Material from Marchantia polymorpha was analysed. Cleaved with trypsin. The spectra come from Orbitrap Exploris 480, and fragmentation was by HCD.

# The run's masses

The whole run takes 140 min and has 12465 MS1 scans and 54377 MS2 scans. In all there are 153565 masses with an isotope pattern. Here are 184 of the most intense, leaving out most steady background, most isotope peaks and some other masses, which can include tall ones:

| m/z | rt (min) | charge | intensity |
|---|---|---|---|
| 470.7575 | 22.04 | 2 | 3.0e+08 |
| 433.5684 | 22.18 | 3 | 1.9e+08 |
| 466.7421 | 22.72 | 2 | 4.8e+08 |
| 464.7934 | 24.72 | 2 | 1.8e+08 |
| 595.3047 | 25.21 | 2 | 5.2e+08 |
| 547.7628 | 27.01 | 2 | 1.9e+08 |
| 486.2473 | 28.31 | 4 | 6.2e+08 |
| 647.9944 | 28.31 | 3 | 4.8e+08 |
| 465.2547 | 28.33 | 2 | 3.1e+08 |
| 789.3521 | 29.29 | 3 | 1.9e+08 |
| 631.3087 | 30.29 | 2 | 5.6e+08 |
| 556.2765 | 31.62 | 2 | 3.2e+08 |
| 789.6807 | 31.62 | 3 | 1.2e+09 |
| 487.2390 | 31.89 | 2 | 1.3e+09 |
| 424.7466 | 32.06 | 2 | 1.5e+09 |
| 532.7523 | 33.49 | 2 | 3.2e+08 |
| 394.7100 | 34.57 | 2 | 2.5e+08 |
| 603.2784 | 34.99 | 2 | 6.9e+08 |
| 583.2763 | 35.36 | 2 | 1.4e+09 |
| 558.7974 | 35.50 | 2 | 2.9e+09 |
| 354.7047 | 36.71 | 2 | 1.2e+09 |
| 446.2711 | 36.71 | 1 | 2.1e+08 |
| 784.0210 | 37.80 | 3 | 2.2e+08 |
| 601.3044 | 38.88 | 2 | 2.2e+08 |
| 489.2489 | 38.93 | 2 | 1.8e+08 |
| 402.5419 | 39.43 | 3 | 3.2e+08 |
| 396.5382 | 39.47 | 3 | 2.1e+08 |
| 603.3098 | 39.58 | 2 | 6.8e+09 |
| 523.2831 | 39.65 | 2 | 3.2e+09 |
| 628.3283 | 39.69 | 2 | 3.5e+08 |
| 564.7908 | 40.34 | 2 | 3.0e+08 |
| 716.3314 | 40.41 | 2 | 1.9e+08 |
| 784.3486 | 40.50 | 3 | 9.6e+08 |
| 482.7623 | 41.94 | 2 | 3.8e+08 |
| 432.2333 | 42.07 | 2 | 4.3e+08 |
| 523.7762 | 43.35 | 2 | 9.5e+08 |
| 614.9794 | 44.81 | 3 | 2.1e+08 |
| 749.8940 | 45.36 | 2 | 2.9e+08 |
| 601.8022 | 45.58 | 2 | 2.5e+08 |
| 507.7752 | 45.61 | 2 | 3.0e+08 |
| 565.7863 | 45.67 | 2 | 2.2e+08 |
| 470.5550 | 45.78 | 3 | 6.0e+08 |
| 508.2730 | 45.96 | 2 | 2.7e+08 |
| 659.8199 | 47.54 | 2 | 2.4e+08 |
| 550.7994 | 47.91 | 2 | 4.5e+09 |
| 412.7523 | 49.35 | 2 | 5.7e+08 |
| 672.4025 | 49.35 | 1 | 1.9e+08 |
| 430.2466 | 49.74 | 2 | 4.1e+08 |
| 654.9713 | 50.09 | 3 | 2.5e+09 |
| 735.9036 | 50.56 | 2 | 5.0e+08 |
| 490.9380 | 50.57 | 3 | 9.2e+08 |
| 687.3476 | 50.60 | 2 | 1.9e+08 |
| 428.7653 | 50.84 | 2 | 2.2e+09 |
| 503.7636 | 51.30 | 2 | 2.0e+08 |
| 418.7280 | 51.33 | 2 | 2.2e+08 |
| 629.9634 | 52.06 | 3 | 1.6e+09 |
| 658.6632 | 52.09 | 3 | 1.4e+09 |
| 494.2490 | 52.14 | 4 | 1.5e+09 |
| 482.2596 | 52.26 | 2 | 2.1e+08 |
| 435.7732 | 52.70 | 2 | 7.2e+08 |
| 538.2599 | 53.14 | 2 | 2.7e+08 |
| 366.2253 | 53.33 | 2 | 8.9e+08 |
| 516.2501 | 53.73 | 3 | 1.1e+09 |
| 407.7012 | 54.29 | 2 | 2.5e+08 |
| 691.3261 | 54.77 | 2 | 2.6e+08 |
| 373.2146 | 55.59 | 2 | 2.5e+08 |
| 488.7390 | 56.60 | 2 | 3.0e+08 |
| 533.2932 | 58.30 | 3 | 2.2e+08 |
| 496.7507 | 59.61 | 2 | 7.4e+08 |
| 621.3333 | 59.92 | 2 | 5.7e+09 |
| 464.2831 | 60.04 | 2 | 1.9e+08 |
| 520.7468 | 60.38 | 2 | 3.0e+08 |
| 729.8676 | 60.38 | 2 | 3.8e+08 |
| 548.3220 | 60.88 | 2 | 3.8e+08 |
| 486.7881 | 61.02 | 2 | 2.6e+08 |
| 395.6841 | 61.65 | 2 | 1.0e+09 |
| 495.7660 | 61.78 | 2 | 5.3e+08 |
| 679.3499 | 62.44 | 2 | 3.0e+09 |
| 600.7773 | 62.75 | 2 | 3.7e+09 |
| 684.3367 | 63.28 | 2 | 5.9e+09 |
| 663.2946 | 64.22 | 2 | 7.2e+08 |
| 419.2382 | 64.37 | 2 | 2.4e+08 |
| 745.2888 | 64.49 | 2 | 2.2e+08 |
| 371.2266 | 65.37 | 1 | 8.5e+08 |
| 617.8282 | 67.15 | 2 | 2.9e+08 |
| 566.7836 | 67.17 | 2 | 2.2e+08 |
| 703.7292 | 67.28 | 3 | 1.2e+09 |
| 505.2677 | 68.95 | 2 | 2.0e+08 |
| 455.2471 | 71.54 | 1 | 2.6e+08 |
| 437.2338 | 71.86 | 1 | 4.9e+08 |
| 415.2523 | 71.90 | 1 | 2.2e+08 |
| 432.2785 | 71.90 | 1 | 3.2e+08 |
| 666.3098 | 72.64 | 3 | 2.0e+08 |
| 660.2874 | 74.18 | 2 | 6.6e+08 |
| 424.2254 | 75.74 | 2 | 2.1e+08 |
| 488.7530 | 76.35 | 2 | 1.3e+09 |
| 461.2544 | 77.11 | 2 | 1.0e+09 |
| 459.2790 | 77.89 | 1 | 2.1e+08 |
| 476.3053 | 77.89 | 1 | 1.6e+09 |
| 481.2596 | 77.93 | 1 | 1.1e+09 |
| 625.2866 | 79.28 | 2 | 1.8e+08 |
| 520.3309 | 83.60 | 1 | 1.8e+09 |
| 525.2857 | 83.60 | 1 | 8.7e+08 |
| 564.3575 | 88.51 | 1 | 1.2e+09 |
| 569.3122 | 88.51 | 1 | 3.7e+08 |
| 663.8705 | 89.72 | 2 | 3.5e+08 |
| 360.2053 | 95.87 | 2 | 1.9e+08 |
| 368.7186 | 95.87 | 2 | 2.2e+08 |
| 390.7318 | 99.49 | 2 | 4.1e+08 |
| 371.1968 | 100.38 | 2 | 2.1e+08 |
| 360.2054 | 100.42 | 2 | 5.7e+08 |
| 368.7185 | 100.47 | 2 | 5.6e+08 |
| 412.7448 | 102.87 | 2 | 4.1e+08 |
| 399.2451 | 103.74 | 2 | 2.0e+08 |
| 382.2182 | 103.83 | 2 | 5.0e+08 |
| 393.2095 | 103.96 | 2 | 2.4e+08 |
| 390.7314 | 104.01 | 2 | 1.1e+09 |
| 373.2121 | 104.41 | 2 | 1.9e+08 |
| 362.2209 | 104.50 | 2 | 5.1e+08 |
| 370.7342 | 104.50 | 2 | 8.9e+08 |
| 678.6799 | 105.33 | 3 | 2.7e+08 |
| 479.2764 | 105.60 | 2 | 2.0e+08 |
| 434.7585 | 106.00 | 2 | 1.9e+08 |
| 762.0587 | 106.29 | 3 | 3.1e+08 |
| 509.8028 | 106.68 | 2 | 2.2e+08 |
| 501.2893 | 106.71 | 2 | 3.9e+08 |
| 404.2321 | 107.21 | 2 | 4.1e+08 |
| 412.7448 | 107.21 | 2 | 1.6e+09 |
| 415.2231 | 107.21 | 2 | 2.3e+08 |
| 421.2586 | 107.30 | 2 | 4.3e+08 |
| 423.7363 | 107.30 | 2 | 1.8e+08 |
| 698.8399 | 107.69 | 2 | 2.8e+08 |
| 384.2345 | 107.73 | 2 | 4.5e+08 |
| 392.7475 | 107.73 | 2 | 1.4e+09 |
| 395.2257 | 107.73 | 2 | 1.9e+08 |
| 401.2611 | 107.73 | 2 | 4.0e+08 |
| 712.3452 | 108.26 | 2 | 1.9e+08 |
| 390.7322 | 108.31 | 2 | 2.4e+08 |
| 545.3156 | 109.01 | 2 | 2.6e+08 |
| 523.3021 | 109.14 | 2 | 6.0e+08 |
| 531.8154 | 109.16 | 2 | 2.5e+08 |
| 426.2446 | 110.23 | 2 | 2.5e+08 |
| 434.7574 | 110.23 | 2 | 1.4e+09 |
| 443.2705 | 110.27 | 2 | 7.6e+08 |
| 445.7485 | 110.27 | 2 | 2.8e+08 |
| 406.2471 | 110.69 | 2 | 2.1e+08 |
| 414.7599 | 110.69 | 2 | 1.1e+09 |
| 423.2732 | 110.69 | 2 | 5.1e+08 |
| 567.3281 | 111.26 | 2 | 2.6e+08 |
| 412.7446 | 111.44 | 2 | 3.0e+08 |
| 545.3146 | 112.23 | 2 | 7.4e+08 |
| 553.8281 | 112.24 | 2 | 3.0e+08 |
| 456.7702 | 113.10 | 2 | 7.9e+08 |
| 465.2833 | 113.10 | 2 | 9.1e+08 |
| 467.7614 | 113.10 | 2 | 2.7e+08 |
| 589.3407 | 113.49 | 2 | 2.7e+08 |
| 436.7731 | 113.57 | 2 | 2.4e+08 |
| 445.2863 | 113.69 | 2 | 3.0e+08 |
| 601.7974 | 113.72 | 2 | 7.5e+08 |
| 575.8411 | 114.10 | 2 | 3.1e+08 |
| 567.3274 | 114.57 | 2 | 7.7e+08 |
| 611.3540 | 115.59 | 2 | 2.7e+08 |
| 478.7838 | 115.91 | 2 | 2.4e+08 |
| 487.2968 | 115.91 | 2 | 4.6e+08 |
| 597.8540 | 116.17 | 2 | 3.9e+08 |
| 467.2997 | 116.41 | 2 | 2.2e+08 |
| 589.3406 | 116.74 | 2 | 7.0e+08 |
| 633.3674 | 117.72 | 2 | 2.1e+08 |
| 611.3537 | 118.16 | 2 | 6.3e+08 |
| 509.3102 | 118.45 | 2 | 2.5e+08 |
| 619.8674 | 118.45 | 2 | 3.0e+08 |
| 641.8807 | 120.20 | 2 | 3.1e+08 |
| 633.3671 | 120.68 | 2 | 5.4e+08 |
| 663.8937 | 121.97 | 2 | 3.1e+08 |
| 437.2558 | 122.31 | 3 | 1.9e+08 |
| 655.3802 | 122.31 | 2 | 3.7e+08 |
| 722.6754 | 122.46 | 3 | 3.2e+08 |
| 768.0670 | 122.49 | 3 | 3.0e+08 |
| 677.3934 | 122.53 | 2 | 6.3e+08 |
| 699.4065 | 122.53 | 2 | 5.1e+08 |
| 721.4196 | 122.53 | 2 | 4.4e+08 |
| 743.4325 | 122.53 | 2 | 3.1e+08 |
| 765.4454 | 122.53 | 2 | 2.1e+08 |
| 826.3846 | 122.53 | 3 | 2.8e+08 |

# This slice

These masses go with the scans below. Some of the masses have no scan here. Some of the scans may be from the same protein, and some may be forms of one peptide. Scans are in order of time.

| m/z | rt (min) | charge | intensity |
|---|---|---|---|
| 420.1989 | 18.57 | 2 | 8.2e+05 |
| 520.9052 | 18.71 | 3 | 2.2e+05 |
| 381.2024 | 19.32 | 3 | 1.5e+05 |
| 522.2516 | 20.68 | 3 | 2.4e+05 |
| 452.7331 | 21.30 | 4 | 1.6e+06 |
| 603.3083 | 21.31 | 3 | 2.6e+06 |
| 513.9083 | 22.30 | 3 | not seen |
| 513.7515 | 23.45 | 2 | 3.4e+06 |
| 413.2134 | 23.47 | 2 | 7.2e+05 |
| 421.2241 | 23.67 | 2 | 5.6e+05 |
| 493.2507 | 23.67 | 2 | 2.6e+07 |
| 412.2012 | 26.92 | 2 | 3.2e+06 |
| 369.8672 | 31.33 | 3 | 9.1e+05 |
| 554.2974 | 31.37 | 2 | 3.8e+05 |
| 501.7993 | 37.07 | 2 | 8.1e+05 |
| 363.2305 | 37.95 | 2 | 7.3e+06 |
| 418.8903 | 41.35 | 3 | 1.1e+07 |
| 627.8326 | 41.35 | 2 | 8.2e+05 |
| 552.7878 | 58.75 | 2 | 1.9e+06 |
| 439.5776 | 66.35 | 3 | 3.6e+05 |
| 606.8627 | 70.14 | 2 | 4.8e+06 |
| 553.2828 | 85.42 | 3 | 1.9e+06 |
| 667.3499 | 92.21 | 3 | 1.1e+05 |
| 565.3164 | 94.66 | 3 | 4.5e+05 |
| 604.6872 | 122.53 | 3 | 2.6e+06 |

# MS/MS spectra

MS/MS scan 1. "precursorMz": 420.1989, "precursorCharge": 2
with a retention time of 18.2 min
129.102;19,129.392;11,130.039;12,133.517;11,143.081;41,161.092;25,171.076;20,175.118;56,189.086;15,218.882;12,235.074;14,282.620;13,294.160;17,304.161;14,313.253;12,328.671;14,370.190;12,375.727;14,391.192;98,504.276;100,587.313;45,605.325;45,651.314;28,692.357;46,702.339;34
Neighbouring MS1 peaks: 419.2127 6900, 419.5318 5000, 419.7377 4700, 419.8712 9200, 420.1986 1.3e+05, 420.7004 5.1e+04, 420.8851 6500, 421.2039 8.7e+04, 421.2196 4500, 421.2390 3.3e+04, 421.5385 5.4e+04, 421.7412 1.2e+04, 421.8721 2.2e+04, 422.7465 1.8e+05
Ranking:
1) M[Oxidation]STLSER | 98%
Marked peaks:
  504.276 y4
  391.192 y3
  175.118 y1
  692.357 y6
  587.313 y5-H2O
  605.325 y5
  161.092 internal-ST-CO
  171.076 b2-CH4SO
  294.160 y5-H2O^2+
  189.086 internal-ST
  304.161 y2
  235.074 b2

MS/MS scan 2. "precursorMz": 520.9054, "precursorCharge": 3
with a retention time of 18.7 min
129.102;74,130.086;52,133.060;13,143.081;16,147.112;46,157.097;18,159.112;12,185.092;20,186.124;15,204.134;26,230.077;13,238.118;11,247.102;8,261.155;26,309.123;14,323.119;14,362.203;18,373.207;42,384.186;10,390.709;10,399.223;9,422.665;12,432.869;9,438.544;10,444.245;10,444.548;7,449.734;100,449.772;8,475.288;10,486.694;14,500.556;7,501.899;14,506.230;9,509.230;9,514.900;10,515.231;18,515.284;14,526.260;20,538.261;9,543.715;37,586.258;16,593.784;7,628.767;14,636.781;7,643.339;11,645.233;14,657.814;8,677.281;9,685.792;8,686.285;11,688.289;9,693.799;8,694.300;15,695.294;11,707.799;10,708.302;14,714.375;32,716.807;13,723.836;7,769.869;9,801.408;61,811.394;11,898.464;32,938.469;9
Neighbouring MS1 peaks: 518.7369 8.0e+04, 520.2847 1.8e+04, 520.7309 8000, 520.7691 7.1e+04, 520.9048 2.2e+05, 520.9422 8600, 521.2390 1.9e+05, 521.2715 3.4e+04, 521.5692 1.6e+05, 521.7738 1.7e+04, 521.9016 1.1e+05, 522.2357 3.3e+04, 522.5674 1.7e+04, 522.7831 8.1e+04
Ranking: no confident match

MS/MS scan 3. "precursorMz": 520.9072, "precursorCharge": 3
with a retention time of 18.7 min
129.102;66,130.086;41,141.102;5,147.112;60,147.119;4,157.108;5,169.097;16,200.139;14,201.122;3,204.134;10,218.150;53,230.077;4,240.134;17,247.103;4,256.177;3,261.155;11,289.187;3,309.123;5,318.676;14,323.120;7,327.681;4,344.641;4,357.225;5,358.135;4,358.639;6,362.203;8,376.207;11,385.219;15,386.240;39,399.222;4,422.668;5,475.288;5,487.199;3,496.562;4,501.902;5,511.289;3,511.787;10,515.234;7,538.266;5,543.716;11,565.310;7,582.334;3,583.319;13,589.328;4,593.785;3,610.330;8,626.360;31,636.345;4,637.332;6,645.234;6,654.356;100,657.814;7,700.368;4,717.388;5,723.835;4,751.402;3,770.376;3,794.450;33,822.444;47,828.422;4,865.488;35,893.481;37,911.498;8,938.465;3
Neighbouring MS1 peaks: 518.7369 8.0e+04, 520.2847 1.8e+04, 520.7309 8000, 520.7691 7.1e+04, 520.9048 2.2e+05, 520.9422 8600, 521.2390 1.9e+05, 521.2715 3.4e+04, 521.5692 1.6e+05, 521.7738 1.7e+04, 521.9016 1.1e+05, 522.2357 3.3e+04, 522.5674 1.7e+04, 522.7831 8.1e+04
Ranking: unknown

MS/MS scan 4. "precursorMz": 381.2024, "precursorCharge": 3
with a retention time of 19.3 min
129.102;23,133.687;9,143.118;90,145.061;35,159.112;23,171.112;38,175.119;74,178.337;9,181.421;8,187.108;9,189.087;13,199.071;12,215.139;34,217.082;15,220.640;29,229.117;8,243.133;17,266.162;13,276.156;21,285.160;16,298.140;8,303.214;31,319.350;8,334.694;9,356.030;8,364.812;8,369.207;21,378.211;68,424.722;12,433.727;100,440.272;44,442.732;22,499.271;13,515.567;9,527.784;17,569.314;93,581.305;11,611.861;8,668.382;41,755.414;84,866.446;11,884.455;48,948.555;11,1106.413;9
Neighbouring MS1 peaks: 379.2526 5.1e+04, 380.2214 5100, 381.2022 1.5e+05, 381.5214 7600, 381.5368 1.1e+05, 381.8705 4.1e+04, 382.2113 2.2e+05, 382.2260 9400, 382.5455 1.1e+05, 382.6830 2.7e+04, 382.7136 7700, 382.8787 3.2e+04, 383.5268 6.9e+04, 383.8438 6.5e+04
Ranking:
1) SGLESVEHKR | 99%
Marked peaks:
  433.727 y7-H2O^2+
  569.314 y4
  143.118 internal-GL-CO
  755.414 y6
  175.119 y1
  378.211 y6^2+
  884.455 y7
  440.272 y3
  668.382 y5
  171.112 internal-GL
  145.061 b2
  215.139 internal-LE-CO
  303.214 y2
  220.640 y3^2+
  159.112 internal-SV-CO
  442.732 y7^2+
  369.207 y6-H2O^2+
  276.156 y4-H2O^2+
  527.784 y9^2+
  243.133 internal-LE
  285.160 y4^2+
  217.082 internal-ES
  189.087 internal-ES-CO
  266.162 internal-HK
  499.271 y8^2+
  199.071 internal-ES-H2O
  866.446 y7-H2O
  187.108 internal-SV
  334.694 y5^2+
  229.117 internal-VE

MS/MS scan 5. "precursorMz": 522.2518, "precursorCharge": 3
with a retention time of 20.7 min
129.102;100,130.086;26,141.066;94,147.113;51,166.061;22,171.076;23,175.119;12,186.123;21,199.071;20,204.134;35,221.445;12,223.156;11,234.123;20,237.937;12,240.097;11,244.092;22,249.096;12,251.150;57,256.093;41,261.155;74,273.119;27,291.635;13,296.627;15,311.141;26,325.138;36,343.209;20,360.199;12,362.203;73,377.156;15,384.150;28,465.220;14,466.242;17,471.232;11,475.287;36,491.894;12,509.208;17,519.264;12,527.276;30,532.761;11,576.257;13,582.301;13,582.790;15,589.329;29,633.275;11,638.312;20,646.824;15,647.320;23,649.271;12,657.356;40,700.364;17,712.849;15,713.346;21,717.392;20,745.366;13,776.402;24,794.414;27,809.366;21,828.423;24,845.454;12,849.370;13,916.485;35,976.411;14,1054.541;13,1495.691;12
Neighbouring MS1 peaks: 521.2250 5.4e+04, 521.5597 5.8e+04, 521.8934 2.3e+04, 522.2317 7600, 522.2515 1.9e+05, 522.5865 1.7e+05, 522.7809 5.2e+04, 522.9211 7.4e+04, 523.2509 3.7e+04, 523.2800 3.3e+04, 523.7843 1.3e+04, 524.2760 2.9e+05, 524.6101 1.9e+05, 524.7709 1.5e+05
Ranking:
1) [Delta:H(2)C(2)]-GGDQQHAQQNLTGGK | 90%
Marked peaks:
  129.102 y1-H2O
  141.066 b2
  261.155 y3
  362.203 y4
  147.113 y1
  256.093 b3
  475.287 y5
  325.138 b6^2+
  916.485 y9
  204.134 y2
  527.276 y10^2+
  589.329 y6
  384.150 b4
  130.086 y1-NH3
  828.423 y8-NH3
  647.320 y12-NH3^2+ iso1
  244.092 internal-DQ
  186.123 y2-H2O
  713.346 y13^2+ iso1
  717.392 y7
  700.364 y7-NH3
  509.208 internal-DQQH
  582.790 y11-NH3^2+
  646.824 y12-NH3^2+
  712.849 y13^2+
  465.220 internal-QQHA
  582.301 y11-H2O^2+
  649.271 b6
  845.454 y8

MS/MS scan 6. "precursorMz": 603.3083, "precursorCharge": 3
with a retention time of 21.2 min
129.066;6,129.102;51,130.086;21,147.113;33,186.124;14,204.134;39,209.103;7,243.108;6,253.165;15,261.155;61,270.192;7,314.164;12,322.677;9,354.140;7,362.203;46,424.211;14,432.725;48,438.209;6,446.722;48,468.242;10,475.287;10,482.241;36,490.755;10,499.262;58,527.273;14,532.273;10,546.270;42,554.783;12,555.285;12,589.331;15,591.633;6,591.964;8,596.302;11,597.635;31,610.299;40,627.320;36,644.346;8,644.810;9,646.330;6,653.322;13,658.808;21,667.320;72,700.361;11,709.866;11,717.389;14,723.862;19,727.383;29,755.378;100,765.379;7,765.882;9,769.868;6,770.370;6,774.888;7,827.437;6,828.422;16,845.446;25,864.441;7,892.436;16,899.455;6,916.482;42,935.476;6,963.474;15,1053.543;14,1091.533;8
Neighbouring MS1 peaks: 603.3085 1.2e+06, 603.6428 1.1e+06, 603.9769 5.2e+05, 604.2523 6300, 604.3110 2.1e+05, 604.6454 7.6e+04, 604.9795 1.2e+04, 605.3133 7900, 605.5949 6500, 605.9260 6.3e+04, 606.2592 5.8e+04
Relative to scan 5, this peptide measures about 243.17 Da heavier. The peaks in common include that scan's y3, y4, y5, y6, y7, y8, y9 and y10^2+. Moved by the same mass, divided by the ion's charge: scan 5's b3 to 499.262 (b5 here), b4 to 627.320 (b6 here), b6 to 892.436 (b8 here), b6^2+ to 446.722 (b8^2+ here).
Ranking:
1) LRGGDQQHAQQNLTGGK | 99%
Marked peaks:
  755.378 b7
  667.320 b12^2+
  261.155 y3
  499.262 b5
  129.102 y1-H2O
  446.722 b8^2+
  362.203 y4
  916.482 y9
  546.270 b10^2+
  610.299 b11^2+
  204.134 y2
  482.241 b9^2+
  627.320 b6
  147.113 y1
  597.635 precursor-NH3^3+
  727.383 a7
  845.446 y8
  658.808 b12-NH3^2+
  130.086 y1-NH3
  723.862 b13^2+
  828.422 y8-NH3
  892.436 b8
  253.165 b2-NH3
  963.474 b9
  589.331 y6
  717.389 y7
  527.273 y10^2+
  186.124 y2-H2O
  1053.543 y10
  314.164 b6^2+
  700.361 y7-NH3
  475.287 y5
  765.882 b14-H2O^2+ iso1
  1091.533 b10
  765.379 b14-H2O^2+
  864.441 a8
  209.103 internal-HA
  270.192 b2
  827.437 y8-H2O
  438.209 b8-NH3^2+
  770.370 y15^2+ iso1
  769.868 y15^2+
  899.455 y9-NH3
  935.476 a9
  646.330 y12-H2O^2+
  243.108 internal-QN

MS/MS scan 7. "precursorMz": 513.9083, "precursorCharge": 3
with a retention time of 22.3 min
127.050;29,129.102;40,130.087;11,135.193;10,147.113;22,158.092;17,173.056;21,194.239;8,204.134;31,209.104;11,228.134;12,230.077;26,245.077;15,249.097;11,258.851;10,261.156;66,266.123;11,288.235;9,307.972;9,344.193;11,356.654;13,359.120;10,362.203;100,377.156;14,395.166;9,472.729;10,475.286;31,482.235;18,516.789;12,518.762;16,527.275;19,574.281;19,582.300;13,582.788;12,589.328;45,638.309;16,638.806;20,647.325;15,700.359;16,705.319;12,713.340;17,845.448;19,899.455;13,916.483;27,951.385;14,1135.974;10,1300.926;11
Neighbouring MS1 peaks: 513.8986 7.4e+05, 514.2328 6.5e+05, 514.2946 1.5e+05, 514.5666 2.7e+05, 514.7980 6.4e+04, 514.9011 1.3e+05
Against scan 5, the neutral mass is about 25.03 Da lighter. Shared peaks include scan 5's y2, y3, y4, y5, y6, y8, y9 and y10^2+. Shifted by that mass: that scan's b4 to 359.120.
Ranking:
1) GGDQ[Deamidated]QHAQQNLTGGK | 90%
2) GGDQQ[Deamidated]HAQQNLTGGK | 10%
These differ only in where the modification sits.
Marked peaks for the leading candidate:
  362.203 y4
  261.156 y3
  589.328 y6
  129.102 y1-H2O
  204.134 y2
  475.286 y5
  916.483 y9
  230.077 b3
  147.113 y1
  173.056 internal-GD
  845.448 y8
  527.275 y10^2+
  713.340 y13^2+
  700.359 y7-NH3
  518.762 y10-NH3^2+
  245.077 internal-DQ[Deamidated]
  951.385 b9
  582.300 y11-H2O^2+
  899.455 y9-NH3
  228.134 internal-NL
  582.788 y11-NH3^2+
  130.087 y1-NH3
  209.104 internal-HA
  266.123 internal-QH
  344.193 y4-H2O
  359.120 b4
  395.166 internal-Q[Deamidated]QH

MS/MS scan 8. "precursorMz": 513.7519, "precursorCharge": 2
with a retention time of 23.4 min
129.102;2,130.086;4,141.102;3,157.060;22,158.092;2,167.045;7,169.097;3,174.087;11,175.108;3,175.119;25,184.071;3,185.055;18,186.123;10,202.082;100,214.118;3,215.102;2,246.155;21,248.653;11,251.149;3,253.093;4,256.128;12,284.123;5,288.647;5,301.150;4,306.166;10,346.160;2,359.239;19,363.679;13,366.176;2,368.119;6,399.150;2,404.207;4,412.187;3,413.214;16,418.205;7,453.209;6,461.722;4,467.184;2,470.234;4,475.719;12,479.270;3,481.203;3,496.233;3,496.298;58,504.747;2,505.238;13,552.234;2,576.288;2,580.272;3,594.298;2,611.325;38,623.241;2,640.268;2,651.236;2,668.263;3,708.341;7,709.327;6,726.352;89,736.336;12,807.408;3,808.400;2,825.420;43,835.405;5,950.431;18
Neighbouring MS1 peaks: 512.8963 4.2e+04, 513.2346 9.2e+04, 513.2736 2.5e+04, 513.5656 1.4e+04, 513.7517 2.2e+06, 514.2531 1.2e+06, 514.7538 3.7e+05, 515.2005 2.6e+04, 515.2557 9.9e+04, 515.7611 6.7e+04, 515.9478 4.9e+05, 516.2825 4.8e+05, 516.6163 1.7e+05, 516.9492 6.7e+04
Ranking:
1) SNVDDHLAR | 99%
Marked peaks:
  202.082 b2
  726.352 y6
  496.298 y4
  825.420 y7
  611.325 y5
  175.119 y1
  246.155 y2
  359.239 y3
  185.055 b2-NH3
  413.214 y7^2+
  505.238 precursor-NH3^2+
  363.679 y6^2+
  248.653 y4^2+
  174.087 a2
  186.123 internal-NV-CO
  306.166 y5^2+
  708.341 y6-H2O
  709.327 y6-NH3
  368.119 internal-DDH
  284.123 b3-NH3
  470.234 y8^2+
  461.722 y8-NH3^2+
  253.093 internal-DH
  301.150 b3
  404.207 y7-H2O^2+
  481.203 internal-DDHL
  668.263 b6
  184.071 b2-H2O
  807.408 y7-H2O
  479.270 y4-NH3
  214.118 internal-NV
  251.149 internal-HL
  504.747 precursor-H2O^2+
  640.268 a6
  594.298 y5-NH3
  651.236 b6-NH3
  366.176 internal-DHL
  808.400 y7-NH3
  399.150 b4-NH3
  158.092 y1-NH3
  215.102 internal-VD
  467.184 internal-VDDH

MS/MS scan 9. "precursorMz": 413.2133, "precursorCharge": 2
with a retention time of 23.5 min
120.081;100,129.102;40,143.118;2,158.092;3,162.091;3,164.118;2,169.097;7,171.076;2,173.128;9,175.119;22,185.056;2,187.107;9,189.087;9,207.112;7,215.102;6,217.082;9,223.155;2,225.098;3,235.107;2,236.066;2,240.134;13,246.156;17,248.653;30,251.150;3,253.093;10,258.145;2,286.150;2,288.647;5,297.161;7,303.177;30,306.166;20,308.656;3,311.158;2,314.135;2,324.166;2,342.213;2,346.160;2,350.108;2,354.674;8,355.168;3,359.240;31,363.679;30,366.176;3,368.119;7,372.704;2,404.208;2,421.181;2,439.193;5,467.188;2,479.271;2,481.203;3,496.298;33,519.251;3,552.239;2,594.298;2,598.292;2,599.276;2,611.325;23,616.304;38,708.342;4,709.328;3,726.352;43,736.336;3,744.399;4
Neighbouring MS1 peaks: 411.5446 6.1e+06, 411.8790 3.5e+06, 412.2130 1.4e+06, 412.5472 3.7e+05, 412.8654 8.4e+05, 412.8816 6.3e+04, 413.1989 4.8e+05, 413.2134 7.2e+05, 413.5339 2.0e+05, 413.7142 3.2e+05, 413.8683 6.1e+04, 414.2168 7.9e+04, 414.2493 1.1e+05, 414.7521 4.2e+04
Compared with scan 8, this peptide measures about 201.08 Da lighter. The two peak together, so the shorter may have broken off the longer in the ion source. Recurring here: scan 8's y2, y3, y4, y4^2+, y5, y5^2+, y6 and y6^2+. Moved by the same mass: scan 8's b6 to 467.188 (b4 here).
Ranking:
1) VDDHLAR | 99%
Marked peaks:
  726.352 y6
  496.298 y4
  359.240 y3
  248.653 y4^2+
  363.679 y6^2+
  611.325 y5
  175.119 y1
  306.166 y5^2+
  246.156 y2
  253.093 internal-DH
  187.107 a2
  354.674 y6-H2O^2+
  368.119 internal-DDH
  297.161 y5-H2O^2+
  215.102 b2
  439.193 a4
  708.342 y6-H2O
  709.328 y6-NH3
  225.098 internal-DH-CO
  481.203 internal-DDHL
  158.092 y1-NH3
  251.150 internal-HL
  355.168 y6-NH3^2+
  366.176 internal-DHL
  467.188 b4
  479.271 y4-NH3
  404.208 precursor-H2O^2+
  594.298 y5-NH3
  223.155 internal-HL-CO
  342.213 y3-NH3

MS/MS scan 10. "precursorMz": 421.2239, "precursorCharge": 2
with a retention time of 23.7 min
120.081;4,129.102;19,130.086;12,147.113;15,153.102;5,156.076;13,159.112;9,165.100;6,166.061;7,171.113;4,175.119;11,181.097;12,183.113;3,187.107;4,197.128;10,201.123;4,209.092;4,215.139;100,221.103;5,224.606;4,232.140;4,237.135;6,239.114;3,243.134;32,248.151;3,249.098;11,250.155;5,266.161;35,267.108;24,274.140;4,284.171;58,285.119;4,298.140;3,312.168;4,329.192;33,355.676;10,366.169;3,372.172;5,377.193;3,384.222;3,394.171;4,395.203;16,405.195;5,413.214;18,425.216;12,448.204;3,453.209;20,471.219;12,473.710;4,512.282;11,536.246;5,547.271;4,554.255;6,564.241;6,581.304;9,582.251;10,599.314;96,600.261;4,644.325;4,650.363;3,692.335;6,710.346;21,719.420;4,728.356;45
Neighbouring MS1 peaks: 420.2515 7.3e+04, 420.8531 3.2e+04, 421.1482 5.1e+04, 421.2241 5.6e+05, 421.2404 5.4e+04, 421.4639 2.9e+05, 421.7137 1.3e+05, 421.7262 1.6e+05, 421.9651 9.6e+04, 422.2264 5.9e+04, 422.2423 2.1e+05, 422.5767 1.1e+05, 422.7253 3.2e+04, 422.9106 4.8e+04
Ranking:
1) LESVEHK | 99%
Marked peaks:
  215.139 a2
  599.314 y5
  284.171 y2
  728.356 y6
  266.161 y2-H2O
  243.134 b2
  267.108 internal-EH
  710.346 y6-H2O
  453.209 internal-SVEH
  129.102 y1-H2O
  413.214 y3
  395.203 y3-H2O
  147.113 y1
  130.086 y1-NH3
  512.282 y4
  249.098 internal-EH-H2O
  355.676 y6-H2O^2+
  581.304 y5-H2O
  159.112 internal-SV-CO
  187.107 internal-SV
  239.114 internal-EH-CO

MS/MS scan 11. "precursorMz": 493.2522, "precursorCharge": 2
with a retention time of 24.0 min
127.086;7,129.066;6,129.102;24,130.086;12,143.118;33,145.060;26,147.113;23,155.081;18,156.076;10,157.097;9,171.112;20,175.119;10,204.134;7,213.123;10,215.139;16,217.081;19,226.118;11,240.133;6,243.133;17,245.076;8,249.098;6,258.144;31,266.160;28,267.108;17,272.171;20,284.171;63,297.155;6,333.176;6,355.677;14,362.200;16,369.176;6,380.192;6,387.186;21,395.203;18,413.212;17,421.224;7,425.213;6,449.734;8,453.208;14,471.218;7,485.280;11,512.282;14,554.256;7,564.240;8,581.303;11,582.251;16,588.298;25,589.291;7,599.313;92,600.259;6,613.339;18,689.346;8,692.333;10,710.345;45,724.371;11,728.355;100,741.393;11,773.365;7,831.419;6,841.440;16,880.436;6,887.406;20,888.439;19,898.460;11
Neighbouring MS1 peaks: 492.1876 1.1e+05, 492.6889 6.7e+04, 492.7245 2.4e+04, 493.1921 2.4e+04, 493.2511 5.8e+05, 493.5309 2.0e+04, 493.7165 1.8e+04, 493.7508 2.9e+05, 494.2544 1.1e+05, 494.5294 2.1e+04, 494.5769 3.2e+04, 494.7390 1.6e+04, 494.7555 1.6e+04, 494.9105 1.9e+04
Against scan 10, the neutral mass is about 144.06 Da heavier. The two peak together, so the shorter may have broken off the longer in the ion source. Shared peaks include that scan's y1, y2, y3, y4, y5 and y6. Shifted by that mass: scan 10's b2 to 387.186 (b4 here).
Ranking:
1) SGLESVEHK | 99%
Marked peaks:
  728.355 y6
  599.313 y5
  284.171 y2
  710.345 y6-H2O
  143.118 internal-GL-CO
  258.144 b3
  266.160 y2-H2O
  145.060 b2
  129.102 y1-H2O
  147.113 y1
  387.186 b4
  171.112 internal-GL
  217.081 internal-ES
  395.203 y3-H2O
  413.212 y3
  267.108 internal-EH
  243.133 internal-LE
  215.139 internal-LE-CO
  841.440 y7
  453.208 internal-SVEH
  355.677 y6-H2O^2+
  512.282 y4
  130.086 y1-NH3
  581.303 y5-H2O
  898.460 y8
  449.734 y8^2+
  421.224 y7^2+
  240.133 b3-H2O
  369.176 b4-H2O
  249.098 internal-EH-H2O

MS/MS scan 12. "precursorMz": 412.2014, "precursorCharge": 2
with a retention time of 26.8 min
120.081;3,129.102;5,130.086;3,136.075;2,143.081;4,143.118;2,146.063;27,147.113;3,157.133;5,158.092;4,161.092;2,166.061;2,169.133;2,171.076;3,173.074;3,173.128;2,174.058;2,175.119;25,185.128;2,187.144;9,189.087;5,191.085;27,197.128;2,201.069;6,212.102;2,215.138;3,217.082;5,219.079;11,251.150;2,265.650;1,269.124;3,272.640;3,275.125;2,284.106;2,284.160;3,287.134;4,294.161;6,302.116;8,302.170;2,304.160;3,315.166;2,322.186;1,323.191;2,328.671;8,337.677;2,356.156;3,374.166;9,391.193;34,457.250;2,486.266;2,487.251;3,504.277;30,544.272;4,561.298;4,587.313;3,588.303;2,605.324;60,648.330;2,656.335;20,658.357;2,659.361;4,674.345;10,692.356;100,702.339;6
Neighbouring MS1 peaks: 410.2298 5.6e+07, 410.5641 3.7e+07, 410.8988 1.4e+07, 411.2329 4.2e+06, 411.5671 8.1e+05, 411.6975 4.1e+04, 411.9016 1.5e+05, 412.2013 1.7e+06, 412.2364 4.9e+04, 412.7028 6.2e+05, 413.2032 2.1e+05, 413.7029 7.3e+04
Compared with scan 1, this peptide measures about 16.00 Da lighter. Recurring here: that scan's y1, y2, y3, y4, y5 and y6. Moved by the same mass: scan 1's b2 to 219.079.
Ranking:
1) MSTLSER | 99%
Marked peaks:
  692.356 y6
  605.324 y5
  391.193 y3
  504.277 y4
  191.085 a2
  175.119 y1
  219.079 b2
  674.345 y6-H2O
  374.166 y3-NH3
  187.144 internal-TL-CO
  302.116 b3-H2O
  294.161 y5-H2O^2+
  201.069 b2-H2O
  189.087 internal-ST
  217.082 internal-SE
  158.092 y1-NH3
  287.134 y2-NH3
  587.313 y5-H2O
  304.160 y2
  487.251 y4-NH3
  171.076 internal-ST-H2O
  215.138 internal-TL
  284.160 internal-STL-H2O
  197.128 internal-TL-H2O
  337.677 y6-H2O^2+
  302.170 internal-STL
  161.092 internal-ST-CO
  588.303 y5-NH3
  486.266 y4-H2O

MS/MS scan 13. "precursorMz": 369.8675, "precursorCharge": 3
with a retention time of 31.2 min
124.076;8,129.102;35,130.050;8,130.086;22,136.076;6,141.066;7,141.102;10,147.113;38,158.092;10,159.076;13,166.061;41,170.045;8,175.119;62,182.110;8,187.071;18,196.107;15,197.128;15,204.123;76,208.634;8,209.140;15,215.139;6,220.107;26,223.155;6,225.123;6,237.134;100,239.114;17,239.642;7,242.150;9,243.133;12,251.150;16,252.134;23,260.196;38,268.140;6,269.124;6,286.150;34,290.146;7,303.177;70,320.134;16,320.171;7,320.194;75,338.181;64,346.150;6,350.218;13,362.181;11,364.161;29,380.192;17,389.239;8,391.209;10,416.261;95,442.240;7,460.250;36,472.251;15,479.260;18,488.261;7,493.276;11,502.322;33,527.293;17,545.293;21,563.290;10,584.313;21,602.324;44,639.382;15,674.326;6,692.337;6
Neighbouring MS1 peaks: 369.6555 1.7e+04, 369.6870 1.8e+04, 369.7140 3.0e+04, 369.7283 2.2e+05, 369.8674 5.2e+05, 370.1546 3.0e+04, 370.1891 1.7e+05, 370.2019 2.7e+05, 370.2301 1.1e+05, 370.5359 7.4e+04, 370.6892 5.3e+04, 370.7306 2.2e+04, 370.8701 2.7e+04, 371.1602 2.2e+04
Ranking:
1) VHTPAGELQR | 99%
Marked peaks:
  237.134 b2
  416.261 y3
  303.177 y2
  338.181 b3
  175.119 y1
  602.324 y5
  286.150 y2-NH3
  584.313 y5-H2O
  187.071 internal-GE
  239.114 internal-HT
  527.293 y4-H2O
  209.140 a2
  159.076 internal-GE-CO
  243.133 internal-EL
  563.290 b6
  158.092 y1-NH3
  242.150 internal-LQ
  208.634 y3^2+
  488.261 b5-H2O
  320.171 b3-H2O
  225.123 internal-EL-H2O
  215.139 internal-EL-CO
  674.326 b7-H2O
  692.337 b7

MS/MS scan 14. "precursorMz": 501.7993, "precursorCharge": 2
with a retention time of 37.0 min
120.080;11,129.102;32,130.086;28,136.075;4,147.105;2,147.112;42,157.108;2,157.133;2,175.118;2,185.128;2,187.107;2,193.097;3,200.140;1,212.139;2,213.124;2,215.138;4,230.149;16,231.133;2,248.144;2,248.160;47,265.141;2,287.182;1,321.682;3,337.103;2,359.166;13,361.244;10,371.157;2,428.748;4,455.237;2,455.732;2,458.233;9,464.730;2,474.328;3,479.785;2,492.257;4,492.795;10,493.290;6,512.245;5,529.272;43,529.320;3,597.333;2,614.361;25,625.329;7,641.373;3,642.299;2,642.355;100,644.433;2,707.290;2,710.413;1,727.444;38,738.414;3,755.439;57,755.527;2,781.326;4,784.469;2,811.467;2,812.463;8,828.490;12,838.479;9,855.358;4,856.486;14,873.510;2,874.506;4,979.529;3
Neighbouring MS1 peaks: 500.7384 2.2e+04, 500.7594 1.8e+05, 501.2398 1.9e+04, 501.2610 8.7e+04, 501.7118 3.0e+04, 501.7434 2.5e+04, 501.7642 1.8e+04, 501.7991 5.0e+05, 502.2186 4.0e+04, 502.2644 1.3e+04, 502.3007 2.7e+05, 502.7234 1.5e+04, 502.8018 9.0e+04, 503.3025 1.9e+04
Ranking:
1) RSDVALLTK | 99%
Marked peaks:
  642.355 b6
  755.439 b7
  248.160 y2
  529.272 b5
  147.112 y1
  727.444 a7
  129.102 y1-H2O
  130.086 y1-NH3
  614.361 a6
  230.149 y2-H2O
  856.486 b8
  359.166 b3
  828.490 a8
  492.795 precursor-H2O^2+
  361.244 y3
  458.233 b4
  838.479 b8-H2O
  625.329 b6-NH3
  493.290 precursor-NH3^2+
  512.245 b5-NH3
  215.138 internal-LT
  428.748 b8^2+
  474.328 y4
  738.414 b7-NH3
  321.682 b6^2+
  231.133 y2-NH3
  265.141 b5^2+
  644.433 y6
  157.133 internal-AL-CO
  185.128 internal-AL

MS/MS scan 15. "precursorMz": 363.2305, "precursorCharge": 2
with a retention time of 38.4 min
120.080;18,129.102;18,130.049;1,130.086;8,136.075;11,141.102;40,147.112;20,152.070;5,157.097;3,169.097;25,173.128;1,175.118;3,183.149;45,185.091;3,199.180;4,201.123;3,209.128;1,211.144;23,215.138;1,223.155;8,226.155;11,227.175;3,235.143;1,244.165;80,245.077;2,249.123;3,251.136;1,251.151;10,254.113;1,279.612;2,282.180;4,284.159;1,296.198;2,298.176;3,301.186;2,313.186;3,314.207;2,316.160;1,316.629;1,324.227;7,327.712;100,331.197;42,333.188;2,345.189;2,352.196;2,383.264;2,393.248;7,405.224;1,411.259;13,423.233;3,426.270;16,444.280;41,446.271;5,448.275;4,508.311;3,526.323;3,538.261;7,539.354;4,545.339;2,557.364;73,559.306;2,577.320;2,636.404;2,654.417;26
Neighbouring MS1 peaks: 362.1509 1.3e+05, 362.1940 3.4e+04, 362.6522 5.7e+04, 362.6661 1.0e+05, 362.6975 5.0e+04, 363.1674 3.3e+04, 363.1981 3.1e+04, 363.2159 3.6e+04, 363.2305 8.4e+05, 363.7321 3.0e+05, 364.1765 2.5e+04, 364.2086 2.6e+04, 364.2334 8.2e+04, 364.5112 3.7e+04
Ranking:
1) APLLSPK | 99%
Marked peaks:
  327.712 y6^2+
  244.165 y2
  557.364 y5
  183.149 internal-PL-CO
  331.197 y3
  444.280 y4
  141.102 a2
  654.417 y6
  169.097 b2
  211.144 internal-PL
  147.112 y1
  129.102 y1-H2O
  426.270 y4-H2O
  411.259 internal-PLLS
  226.155 y2-H2O
  130.086 y1-NH3
  324.227 internal-PLL
  199.180 internal-LL-CO
  539.354 y5-H2O
  282.180 b3
  508.311 internal-PLLSP
  298.176 internal-LSP
  157.097 internal-SP-CO
  185.091 internal-SP
  227.175 internal-LL
  313.186 y3-H2O
  201.123 internal-LS
  314.207 internal-LLS
  296.198 internal-LLS-H2O
  636.404 y6-H2O
  173.128 internal-LS-CO

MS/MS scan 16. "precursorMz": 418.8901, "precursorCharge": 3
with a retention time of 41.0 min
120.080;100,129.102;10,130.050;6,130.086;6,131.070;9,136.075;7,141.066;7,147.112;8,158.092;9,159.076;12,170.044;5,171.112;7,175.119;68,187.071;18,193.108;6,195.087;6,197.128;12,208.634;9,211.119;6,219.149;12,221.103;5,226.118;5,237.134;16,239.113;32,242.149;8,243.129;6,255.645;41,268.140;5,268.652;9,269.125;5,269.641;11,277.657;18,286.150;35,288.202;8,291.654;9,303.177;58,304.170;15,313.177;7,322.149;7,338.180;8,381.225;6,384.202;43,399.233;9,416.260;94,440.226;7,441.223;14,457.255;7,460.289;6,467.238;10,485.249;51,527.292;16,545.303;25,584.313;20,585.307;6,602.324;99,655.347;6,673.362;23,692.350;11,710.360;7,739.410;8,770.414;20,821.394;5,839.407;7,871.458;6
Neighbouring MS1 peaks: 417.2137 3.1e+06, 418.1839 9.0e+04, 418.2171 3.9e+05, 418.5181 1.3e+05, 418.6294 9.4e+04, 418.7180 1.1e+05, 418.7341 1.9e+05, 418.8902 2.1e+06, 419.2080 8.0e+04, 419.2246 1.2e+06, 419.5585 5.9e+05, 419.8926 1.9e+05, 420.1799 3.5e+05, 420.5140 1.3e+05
Against scan 13, the neutral mass is about 147.07 Da heavier. The peaks in common include scan 13's y1, y2, y3, y3^2+ and y5. Shifted by that mass: scan 13's b2 to 384.202 (b3 here), b3 to 485.249 (b4 here), b6 to 710.360 (b7 here), b7 to 839.407 (b8 here).
Ranking:
1) FVHTPAGELQR | 99%
Marked peaks:
  120.080 imm(F)
  602.324 y5
  416.260 y3
  175.119 y1
  303.177 y2
  485.249 b4
  384.202 b3
  286.150 y2-NH3
  239.113 internal-HT
  545.303 y4
  673.362 y6
  584.313 y5-H2O
  770.414 y7
  187.071 internal-GE
  237.134 internal-VH
  527.292 y4-H2O
  159.076 internal-GE-CO
  219.149 a2
  692.350 b7-H2O
  467.238 b4-H2O
  158.092 y1-NH3
  399.233 y3-NH3
  208.634 y3^2+
  291.654 b5^2+
  242.149 internal-LQ
  338.180 internal-VHT
  710.360 b7
  457.255 a4
  839.407 b8
  243.129 b4^2+
  655.347 y6-H2O
  211.119 internal-HT-CO
  871.458 y8
  821.394 b8-H2O
  226.118 internal-PAG
  221.103 internal-HT-H2O

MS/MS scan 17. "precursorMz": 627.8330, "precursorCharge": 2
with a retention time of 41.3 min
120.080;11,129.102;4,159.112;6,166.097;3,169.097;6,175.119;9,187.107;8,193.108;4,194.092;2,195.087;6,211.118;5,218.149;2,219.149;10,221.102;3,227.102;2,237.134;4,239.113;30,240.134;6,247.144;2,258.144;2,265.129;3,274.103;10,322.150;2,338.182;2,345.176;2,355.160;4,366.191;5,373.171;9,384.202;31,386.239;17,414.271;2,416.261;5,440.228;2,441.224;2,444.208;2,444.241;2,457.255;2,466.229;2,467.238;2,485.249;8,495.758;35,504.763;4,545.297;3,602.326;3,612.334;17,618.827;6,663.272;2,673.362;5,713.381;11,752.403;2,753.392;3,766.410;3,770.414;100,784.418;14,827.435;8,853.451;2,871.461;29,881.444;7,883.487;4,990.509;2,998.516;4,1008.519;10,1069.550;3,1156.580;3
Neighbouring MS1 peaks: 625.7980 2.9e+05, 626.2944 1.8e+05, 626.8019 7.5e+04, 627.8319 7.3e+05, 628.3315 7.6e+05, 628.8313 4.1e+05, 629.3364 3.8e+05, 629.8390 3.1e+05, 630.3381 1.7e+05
Same neutral mass as scan 16, at another charge and at about the same time. The peaks in common include scan 16's b4, y1, y3, y4, y5, y6, y7 and y8.
Ranking:
1) FVHTPAGELQR | 99%
Marked peaks:
  770.414 y7
  495.758 y9-H2O^2+
  384.202 b3
  239.113 internal-HT
  871.461 y8
  120.080 imm(F)
  1008.519 y9
  219.149 a2
  175.119 y1
  485.249 b4
  618.827 precursor-H2O^2+
  169.097 internal-PA
  366.191 b3-H2O
  673.362 y6
  211.118 internal-HT-CO
  416.261 y3
  504.763 y9^2+
  237.134 internal-VH
  355.160 internal-PAGE
  753.392 y7-NH3
  221.102 internal-HT-H2O
  545.297 y4
  602.326 y5
  990.509 y9-H2O
  853.451 y8-H2O
  752.403 y7-H2O
  247.144 b2
  338.182 internal-VHT
  467.238 b4-H2O
  457.255 a4

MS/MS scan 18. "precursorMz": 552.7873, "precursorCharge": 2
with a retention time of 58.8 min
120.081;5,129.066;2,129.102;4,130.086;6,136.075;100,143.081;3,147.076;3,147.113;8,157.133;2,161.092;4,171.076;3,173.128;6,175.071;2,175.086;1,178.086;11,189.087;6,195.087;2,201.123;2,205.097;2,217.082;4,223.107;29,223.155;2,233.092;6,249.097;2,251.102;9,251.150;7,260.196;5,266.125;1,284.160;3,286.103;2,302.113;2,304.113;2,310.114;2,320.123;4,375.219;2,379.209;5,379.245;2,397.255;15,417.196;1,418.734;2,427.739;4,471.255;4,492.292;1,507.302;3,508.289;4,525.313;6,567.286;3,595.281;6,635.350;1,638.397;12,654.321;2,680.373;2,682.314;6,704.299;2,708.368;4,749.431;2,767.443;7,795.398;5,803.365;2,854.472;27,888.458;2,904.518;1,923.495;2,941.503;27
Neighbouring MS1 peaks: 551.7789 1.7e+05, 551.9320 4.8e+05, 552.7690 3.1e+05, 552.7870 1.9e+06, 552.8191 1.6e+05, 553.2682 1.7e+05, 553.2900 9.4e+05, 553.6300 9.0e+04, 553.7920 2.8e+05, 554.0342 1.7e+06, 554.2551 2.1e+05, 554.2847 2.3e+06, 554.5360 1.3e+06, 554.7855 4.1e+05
Ranking:
1) YSSELQHLK | 99%
Marked peaks:
  136.075 imm(Y)
  223.107 a2
  941.503 y8
  854.472 y7
  397.255 y3
  638.397 y5
  251.102 b2
  147.113 y1
  767.443 y6
  251.150 internal-HL
  189.087 internal-SE-CO
  233.092 b2-H2O
  130.086 y1-NH3
  525.313 y4
  379.209 internal-LQH
  260.196 y2
  129.102 y1-H2O
  471.255 y8^2+
  320.123 b3-H2O
  427.739 y7^2+
  217.082 internal-SE
  508.289 y4-NH3
  507.302 y4-H2O
  147.076 internal-SS-CO
  418.734 y7-H2O^2+
  923.495 y8-H2O
  304.113 internal-SSE
  286.103 internal-SSE-H2O
  749.431 y6-H2O
  223.155 internal-HL-CO
  379.245 y3-H2O
  175.071 internal-SS
  375.219 y6-H2O^2+
  492.292 internal-LQHL
  417.196 internal-SSEL
  266.125 internal-QH

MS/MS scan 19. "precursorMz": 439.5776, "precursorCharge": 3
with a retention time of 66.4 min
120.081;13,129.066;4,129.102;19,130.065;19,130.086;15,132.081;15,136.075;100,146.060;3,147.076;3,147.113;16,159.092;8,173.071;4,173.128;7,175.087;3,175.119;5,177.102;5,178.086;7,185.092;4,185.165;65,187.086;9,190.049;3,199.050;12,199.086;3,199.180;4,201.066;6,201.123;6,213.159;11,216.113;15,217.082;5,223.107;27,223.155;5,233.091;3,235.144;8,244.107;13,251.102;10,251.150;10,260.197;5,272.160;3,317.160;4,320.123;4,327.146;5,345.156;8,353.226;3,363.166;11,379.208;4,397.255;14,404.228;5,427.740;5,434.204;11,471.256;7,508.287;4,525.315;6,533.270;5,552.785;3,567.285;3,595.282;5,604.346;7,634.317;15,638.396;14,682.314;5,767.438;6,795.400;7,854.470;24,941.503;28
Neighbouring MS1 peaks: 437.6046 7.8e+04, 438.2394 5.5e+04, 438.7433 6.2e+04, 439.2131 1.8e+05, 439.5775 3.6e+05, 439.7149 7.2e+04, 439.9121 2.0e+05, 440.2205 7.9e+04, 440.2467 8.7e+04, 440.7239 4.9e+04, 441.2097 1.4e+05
Relative to scan 18, this peptide measures about 212.15 Da heavier. The peaks in common include scan 18's y3, y4, y5, y6, y7, y7^2+, y8 and y8^2+.
Ranking:
1) LVYSSELQHLK | 99%
Marked peaks:
  136.075 imm(Y)
  185.165 a2
  941.503 y8
  223.107 internal-YS-CO
  854.470 y7
  129.102 y1-H2O
  147.113 y1
  130.086 y1-NH3
  397.255 y3
  638.396 y5
  213.159 b2
  251.150 internal-HL
  251.102 internal-YS
  471.256 y8^2+
  767.438 y6
  525.315 y4
  260.197 y2
  223.155 internal-HL-CO
  427.740 y7^2+
  217.082 internal-SE
  379.208 internal-LQH
  508.287 y4-NH3
  233.091 internal-YS-H2O
  552.785 y9^2+

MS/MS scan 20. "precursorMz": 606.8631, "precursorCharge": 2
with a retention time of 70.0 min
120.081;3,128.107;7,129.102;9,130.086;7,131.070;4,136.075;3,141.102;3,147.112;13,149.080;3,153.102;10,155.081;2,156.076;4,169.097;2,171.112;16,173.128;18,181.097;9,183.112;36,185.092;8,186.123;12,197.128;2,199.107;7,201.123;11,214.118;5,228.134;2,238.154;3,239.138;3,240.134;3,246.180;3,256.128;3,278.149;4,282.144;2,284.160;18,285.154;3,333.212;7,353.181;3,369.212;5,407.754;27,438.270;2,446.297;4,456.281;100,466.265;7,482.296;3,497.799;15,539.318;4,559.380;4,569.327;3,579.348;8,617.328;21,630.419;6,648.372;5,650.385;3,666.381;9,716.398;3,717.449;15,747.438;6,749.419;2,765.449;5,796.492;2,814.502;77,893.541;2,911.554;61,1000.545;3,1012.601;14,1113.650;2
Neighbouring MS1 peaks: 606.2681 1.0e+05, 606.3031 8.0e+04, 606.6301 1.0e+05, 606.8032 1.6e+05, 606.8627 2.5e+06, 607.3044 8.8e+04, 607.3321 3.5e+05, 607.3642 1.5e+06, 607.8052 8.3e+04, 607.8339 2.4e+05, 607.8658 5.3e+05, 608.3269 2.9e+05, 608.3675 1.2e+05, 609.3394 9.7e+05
Ranking:
1) VTTPPSALLSVK | 99%
Marked peaks:
  456.281 y9^2+
  814.502 y8
  911.554 y9
  183.112 b2-H2O
  407.754 y8^2+
  284.160 b3-H2O
  173.128 a2
  171.112 internal-TP-CO
  717.449 y7
  497.799 y10-H2O^2+
  1012.601 y10
  147.112 y1
  201.123 b2
  129.102 y1-H2O
  181.097 internal-TP-H2O
  579.348 internal-PPSALL
  185.092 internal-PS
  333.212 y3
  466.265 internal-PPSAL
  199.107 internal-TP
  130.086 y1-NH3
  630.419 y6
  369.212 internal-PSAL
  559.380 y5
  446.297 y4
  353.181 internal-PPSA
  569.327 internal-PSALLS
  482.296 internal-PSALL
  256.128 internal-PSA
  246.180 y2
  749.419 b8-H2O
  1113.650 y11
  282.144 internal-PPS
  893.541 y9-H2O
  796.492 y8-H2O

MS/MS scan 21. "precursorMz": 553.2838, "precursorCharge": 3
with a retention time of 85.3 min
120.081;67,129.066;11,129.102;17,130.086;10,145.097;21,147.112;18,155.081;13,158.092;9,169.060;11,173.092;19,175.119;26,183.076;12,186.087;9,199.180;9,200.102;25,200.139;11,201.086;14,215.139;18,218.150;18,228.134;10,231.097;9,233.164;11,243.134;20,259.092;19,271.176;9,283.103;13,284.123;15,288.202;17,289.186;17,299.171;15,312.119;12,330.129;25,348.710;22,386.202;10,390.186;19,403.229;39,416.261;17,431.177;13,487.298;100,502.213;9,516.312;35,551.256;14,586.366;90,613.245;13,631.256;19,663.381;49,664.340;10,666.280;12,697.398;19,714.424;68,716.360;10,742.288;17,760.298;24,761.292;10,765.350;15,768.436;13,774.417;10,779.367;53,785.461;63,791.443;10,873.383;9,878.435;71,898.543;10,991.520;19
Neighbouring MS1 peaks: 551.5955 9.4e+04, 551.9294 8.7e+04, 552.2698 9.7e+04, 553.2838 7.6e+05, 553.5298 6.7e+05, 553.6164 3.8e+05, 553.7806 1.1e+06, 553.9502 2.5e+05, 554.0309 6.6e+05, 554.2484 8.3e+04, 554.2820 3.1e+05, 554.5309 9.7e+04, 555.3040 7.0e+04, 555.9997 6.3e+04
Ranking:
1) ATEEAEEIAQVAQLR | 99%
Marked peaks:
  487.298 y4
  586.366 y5
  714.424 y6
  785.461 y7
  175.119 y1
  200.102 internal-AQ
  330.129 internal-EEA
  760.298 b7
  145.097 a2
  243.134 internal-EI
  697.398 y6-NH3
  173.092 b2
  259.092 internal-EE
  631.256 b6
  215.139 internal-EI-CO
  416.261 y3
  742.288 b7-H2O
  288.202 y2
  284.123 b3-H2O
  299.171 internal-AQV
  201.086 internal-EA
  155.081 b2-H2O
  431.177 b4
  613.245 b6-H2O
  768.436 y7-NH3
  183.076 internal-EA-H2O
  312.119 internal-EEA-H2O
  200.139 internal-QV-CO
  898.543 y8
  228.134 internal-QV
  158.092 y1-NH3
  231.097 internal-TE
  873.383 b8
  271.176 y2-NH3
  502.213 b5

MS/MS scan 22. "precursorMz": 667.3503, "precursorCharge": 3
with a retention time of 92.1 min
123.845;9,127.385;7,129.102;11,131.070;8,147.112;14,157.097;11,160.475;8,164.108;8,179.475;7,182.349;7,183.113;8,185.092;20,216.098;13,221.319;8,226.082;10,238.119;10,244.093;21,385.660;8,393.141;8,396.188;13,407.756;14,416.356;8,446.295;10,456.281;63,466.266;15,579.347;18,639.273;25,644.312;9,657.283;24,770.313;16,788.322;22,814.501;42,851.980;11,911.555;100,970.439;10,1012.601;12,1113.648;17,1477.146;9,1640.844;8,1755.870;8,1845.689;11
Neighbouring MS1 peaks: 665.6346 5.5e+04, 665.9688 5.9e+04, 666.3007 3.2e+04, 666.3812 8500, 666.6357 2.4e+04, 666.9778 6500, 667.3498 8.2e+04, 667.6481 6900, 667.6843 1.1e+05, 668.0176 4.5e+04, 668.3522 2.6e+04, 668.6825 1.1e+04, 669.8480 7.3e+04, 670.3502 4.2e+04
Compared with scan 20, this peptide measures about 787.32 Da heavier. Recurring here: that scan's y1, y4, y8, y8^2+, y9, y9^2+, y10 and y11.
Ranking:
1) QDPSAGTMVTTPPSALLSVK | 90%
Marked peaks:
  911.555 y9
  456.281 y9^2+
  814.501 y8
  639.273 b7-H2O
  657.283 b7
  788.322 b8
  244.093 b2
  185.092 internal-PS
  579.347 internal-PPSALL
  1113.648 y11
  770.313 b8-H2O
  466.266 internal-PPSAL
  147.112 y1
  407.756 y8^2+
  216.098 a2
  1012.601 y10
  129.102 y1-H2O
  157.097 internal-PS-CO
  446.295 y4
  226.082 b2-H2O

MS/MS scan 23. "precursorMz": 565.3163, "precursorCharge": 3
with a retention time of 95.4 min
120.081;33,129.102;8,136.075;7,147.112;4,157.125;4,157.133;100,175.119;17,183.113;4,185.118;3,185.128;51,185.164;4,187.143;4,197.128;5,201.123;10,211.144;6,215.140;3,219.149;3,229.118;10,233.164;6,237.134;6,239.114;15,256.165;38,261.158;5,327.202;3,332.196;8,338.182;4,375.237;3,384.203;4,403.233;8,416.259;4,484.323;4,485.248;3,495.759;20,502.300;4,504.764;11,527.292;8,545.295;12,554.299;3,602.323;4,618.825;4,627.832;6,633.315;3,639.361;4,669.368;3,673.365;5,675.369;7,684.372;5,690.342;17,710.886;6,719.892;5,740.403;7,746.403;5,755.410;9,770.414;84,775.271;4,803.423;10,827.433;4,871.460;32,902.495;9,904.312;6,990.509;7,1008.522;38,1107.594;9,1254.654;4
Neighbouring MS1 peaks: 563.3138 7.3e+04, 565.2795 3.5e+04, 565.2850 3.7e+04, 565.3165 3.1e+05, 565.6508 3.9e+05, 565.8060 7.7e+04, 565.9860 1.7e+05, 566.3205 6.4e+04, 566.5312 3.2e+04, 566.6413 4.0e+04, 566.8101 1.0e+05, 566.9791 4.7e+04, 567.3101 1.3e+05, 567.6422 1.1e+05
Against scan 17, the neutral mass is about 439.28 Da heavier. Shared peaks include scan 17's y1, y3, y5, y6, y7, y8, y9 and y9^2+.
Ranking:
1) ALAALFVHTPAGELQR | 99%
Marked peaks:
  157.133 a2
  770.414 y7
  185.128 b2
  256.165 b3
  1008.522 y9
  120.081 imm(F)
  871.460 y8
  495.759 y9-H2O^2+
  175.119 y1
  239.114 internal-HT
  504.764 y9^2+
  1107.594 y10
  755.410 y14^2+
  527.292 y4-H2O
  332.196 internal-ALF
  403.233 internal-AALF
  675.369 y12-H2O^2+
  990.509 y9-H2O
  710.886 y13-H2O^2+
  237.134 internal-VH
  627.832 y11^2+
  233.164 internal-LF-CO
  719.892 y13^2+
  746.403 y14-H2O^2+
  261.158 internal-LF
  684.372 y12^2+
  673.365 y6
  618.825 y11-H2O^2+
  416.259 y3
  1254.654 y11
  338.182 internal-VHT
  384.203 internal-FVH
  602.323 y5
  327.202 b4
  554.299 y10^2+
  485.248 internal-FVHT

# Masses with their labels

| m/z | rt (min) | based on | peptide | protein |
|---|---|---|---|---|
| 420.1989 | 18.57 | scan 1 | M[Oxidation]STLSER | Kinesin motor domain-containing protein (A0A176WHD9) |
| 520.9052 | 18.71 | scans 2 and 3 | unassigned | - |
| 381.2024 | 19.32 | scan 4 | SGLESVEHKR | Kinesin motor domain-containing protein (A0A176WHD9) |
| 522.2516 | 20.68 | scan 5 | [Delta:H(2)C(2)]-GGDQQHAQQNLTGGK | Kinesin motor domain-containing protein (A0A176WHD9) |
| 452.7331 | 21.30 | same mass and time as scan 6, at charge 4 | LRGGDQQHAQQNLTGGK | Kinesin motor domain-containing protein (A0A176WHD9) |
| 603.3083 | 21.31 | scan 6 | LRGGDQQHAQQNLTGGK | Kinesin motor domain-containing protein (A0A176WHD9) |
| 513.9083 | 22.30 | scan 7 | GGDQ[Deamidated]QHAQQNLTGGK (site uncertain) | Kinesin motor domain-containing protein (A0A176WHD9) |
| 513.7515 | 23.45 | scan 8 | SNVDDHLAR | Kinesin motor domain-containing protein (A0A176WHD9) |
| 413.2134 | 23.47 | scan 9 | VDDHLAR | Kinesin motor domain-containing protein (A0A176WHD9) |
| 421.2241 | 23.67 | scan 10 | LESVEHK | Kinesin motor domain-containing protein (A0A176WHD9) |
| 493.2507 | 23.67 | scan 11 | SGLESVEHK | Kinesin motor domain-containing protein (A0A176WHD9) |
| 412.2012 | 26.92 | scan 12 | MSTLSER | Kinesin motor domain-containing protein (A0A176WHD9) |
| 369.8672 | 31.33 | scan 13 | VHTPAGELQR | Kinesin motor domain-containing protein (A0A176WHD9) |
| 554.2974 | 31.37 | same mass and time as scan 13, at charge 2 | VHTPAGELQR | Kinesin motor domain-containing protein (A0A176WHD9) |
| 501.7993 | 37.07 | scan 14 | RSDVALLTK | Kinesin motor domain-containing protein (A0A176WHD9) |
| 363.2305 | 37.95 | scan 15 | APLLSPK | Kinesin motor domain-containing protein (A0A176WHD9) |
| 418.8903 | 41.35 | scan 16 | FVHTPAGELQR | Kinesin motor domain-containing protein (A0A176WHD9) |
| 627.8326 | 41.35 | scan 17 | FVHTPAGELQR | Kinesin motor domain-containing protein (A0A176WHD9) |
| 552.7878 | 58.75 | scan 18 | YSSELQHLK | Kinesin motor domain-containing protein (A0A176WHD9) |
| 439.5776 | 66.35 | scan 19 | LVYSSELQHLK | Kinesin motor domain-containing protein (A0A176WHD9) |
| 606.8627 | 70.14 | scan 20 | VTTPPSALLSVK | Kinesin motor domain-containing protein (A0A176WHD9) |
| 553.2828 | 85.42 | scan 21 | ATEEAEEIAQVAQLR | Kinesin motor domain-containing protein (A0A176WHD9) |
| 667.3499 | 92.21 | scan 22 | QDPSAGTMVTTPPSALLSVK | Kinesin motor domain-containing protein (A0A176WHD9) |
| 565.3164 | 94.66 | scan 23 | ALAALFVHTPAGELQR | Kinesin motor domain-containing protein (A0A176WHD9) |
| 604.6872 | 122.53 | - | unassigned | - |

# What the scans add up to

- Scans 1, 4, 5, 6, 7, 8, 9, 10, 11, 12, 13, 14, 15, 16, 17, 18, 19, 20, 21, 22 and 23: 18 peptides of Kinesin motor domain-containing protein (AXG93_3242s1210, A0A176WHD9). These scans cover residues 643-662, 792-798, 805-813, 833-849, 866-881, 942-952, 959-983, 991-999 and 1055-1061 of its 1271 residues.